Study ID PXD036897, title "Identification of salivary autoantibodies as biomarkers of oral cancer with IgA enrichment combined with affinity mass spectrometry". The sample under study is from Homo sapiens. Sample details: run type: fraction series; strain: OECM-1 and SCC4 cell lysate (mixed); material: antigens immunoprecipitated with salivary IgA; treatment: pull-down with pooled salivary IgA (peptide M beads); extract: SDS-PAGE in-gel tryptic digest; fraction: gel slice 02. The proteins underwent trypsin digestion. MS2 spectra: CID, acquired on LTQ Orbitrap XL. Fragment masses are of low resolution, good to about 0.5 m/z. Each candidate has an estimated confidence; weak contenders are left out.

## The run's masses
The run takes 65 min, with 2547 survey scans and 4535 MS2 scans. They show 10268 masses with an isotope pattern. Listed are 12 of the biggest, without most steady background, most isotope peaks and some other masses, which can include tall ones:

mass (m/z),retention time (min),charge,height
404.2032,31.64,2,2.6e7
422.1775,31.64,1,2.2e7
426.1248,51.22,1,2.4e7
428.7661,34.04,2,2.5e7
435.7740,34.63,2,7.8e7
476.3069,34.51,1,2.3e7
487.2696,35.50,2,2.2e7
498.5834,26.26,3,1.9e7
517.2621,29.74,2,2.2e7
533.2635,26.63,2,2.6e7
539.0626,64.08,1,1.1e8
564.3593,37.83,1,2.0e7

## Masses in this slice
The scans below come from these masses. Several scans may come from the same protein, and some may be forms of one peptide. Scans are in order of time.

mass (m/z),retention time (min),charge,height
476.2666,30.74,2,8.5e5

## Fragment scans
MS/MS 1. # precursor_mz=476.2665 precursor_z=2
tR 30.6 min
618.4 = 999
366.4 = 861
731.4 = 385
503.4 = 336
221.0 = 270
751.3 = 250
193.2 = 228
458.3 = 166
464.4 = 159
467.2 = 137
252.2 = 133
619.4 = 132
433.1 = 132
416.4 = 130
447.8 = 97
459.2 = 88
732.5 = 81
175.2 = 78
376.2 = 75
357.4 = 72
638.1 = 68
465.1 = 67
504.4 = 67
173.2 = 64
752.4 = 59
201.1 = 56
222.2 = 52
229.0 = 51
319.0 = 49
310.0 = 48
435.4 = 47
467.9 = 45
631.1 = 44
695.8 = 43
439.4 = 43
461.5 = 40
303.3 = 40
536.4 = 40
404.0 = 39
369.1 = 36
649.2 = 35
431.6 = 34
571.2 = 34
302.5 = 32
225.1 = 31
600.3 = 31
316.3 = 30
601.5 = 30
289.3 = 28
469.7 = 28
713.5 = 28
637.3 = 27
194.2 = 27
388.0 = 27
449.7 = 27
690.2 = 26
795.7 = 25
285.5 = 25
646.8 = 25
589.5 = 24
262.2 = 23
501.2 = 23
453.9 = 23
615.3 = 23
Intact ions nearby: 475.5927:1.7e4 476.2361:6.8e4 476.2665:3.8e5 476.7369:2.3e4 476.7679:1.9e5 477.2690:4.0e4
Suggested sequence: GYIDSLKR (prob. 0.99)
Protein: Keratin, type II cytoskeletal 2 epidermal (KRT2, P35908) (or a close relative), a common contaminant
Identified fragments:
- 175.2: y1
- 303.3: y2
- 416.4: y3
- 503.4: y4
- 252.2: y4++
- 618.4: y5
- 731.4: y6
- 366.4: y6++
- 447.8: y7++
- 221.0: b2
- 536.4: b5
- 713.5: y6-H2O
- 316.3: b3-H2O
- 193.2: a2
- 467.2: parent-H2O++
- 504.4: y4 M+1
- 619.4: y5 M+1
- 732.5: y6 M+1

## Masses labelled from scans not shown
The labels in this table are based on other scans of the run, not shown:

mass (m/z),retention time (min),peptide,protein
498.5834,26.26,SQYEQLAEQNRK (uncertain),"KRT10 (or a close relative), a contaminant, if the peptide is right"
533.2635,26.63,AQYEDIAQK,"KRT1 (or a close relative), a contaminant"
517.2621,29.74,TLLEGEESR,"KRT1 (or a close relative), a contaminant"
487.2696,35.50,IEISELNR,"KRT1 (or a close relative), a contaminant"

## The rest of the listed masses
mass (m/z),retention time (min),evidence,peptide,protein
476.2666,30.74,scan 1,GYIDSLKR,"KRT2 (or a close relative), a contaminant"
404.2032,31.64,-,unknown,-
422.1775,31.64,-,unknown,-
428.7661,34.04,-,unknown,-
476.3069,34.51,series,"likely an ethoxylated polymer, one of a series 44.026 Da apart in neutral mass",-
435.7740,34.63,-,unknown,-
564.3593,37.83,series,"likely an ethoxylated polymer, one of a series 44.026 Da apart in neutral mass",-
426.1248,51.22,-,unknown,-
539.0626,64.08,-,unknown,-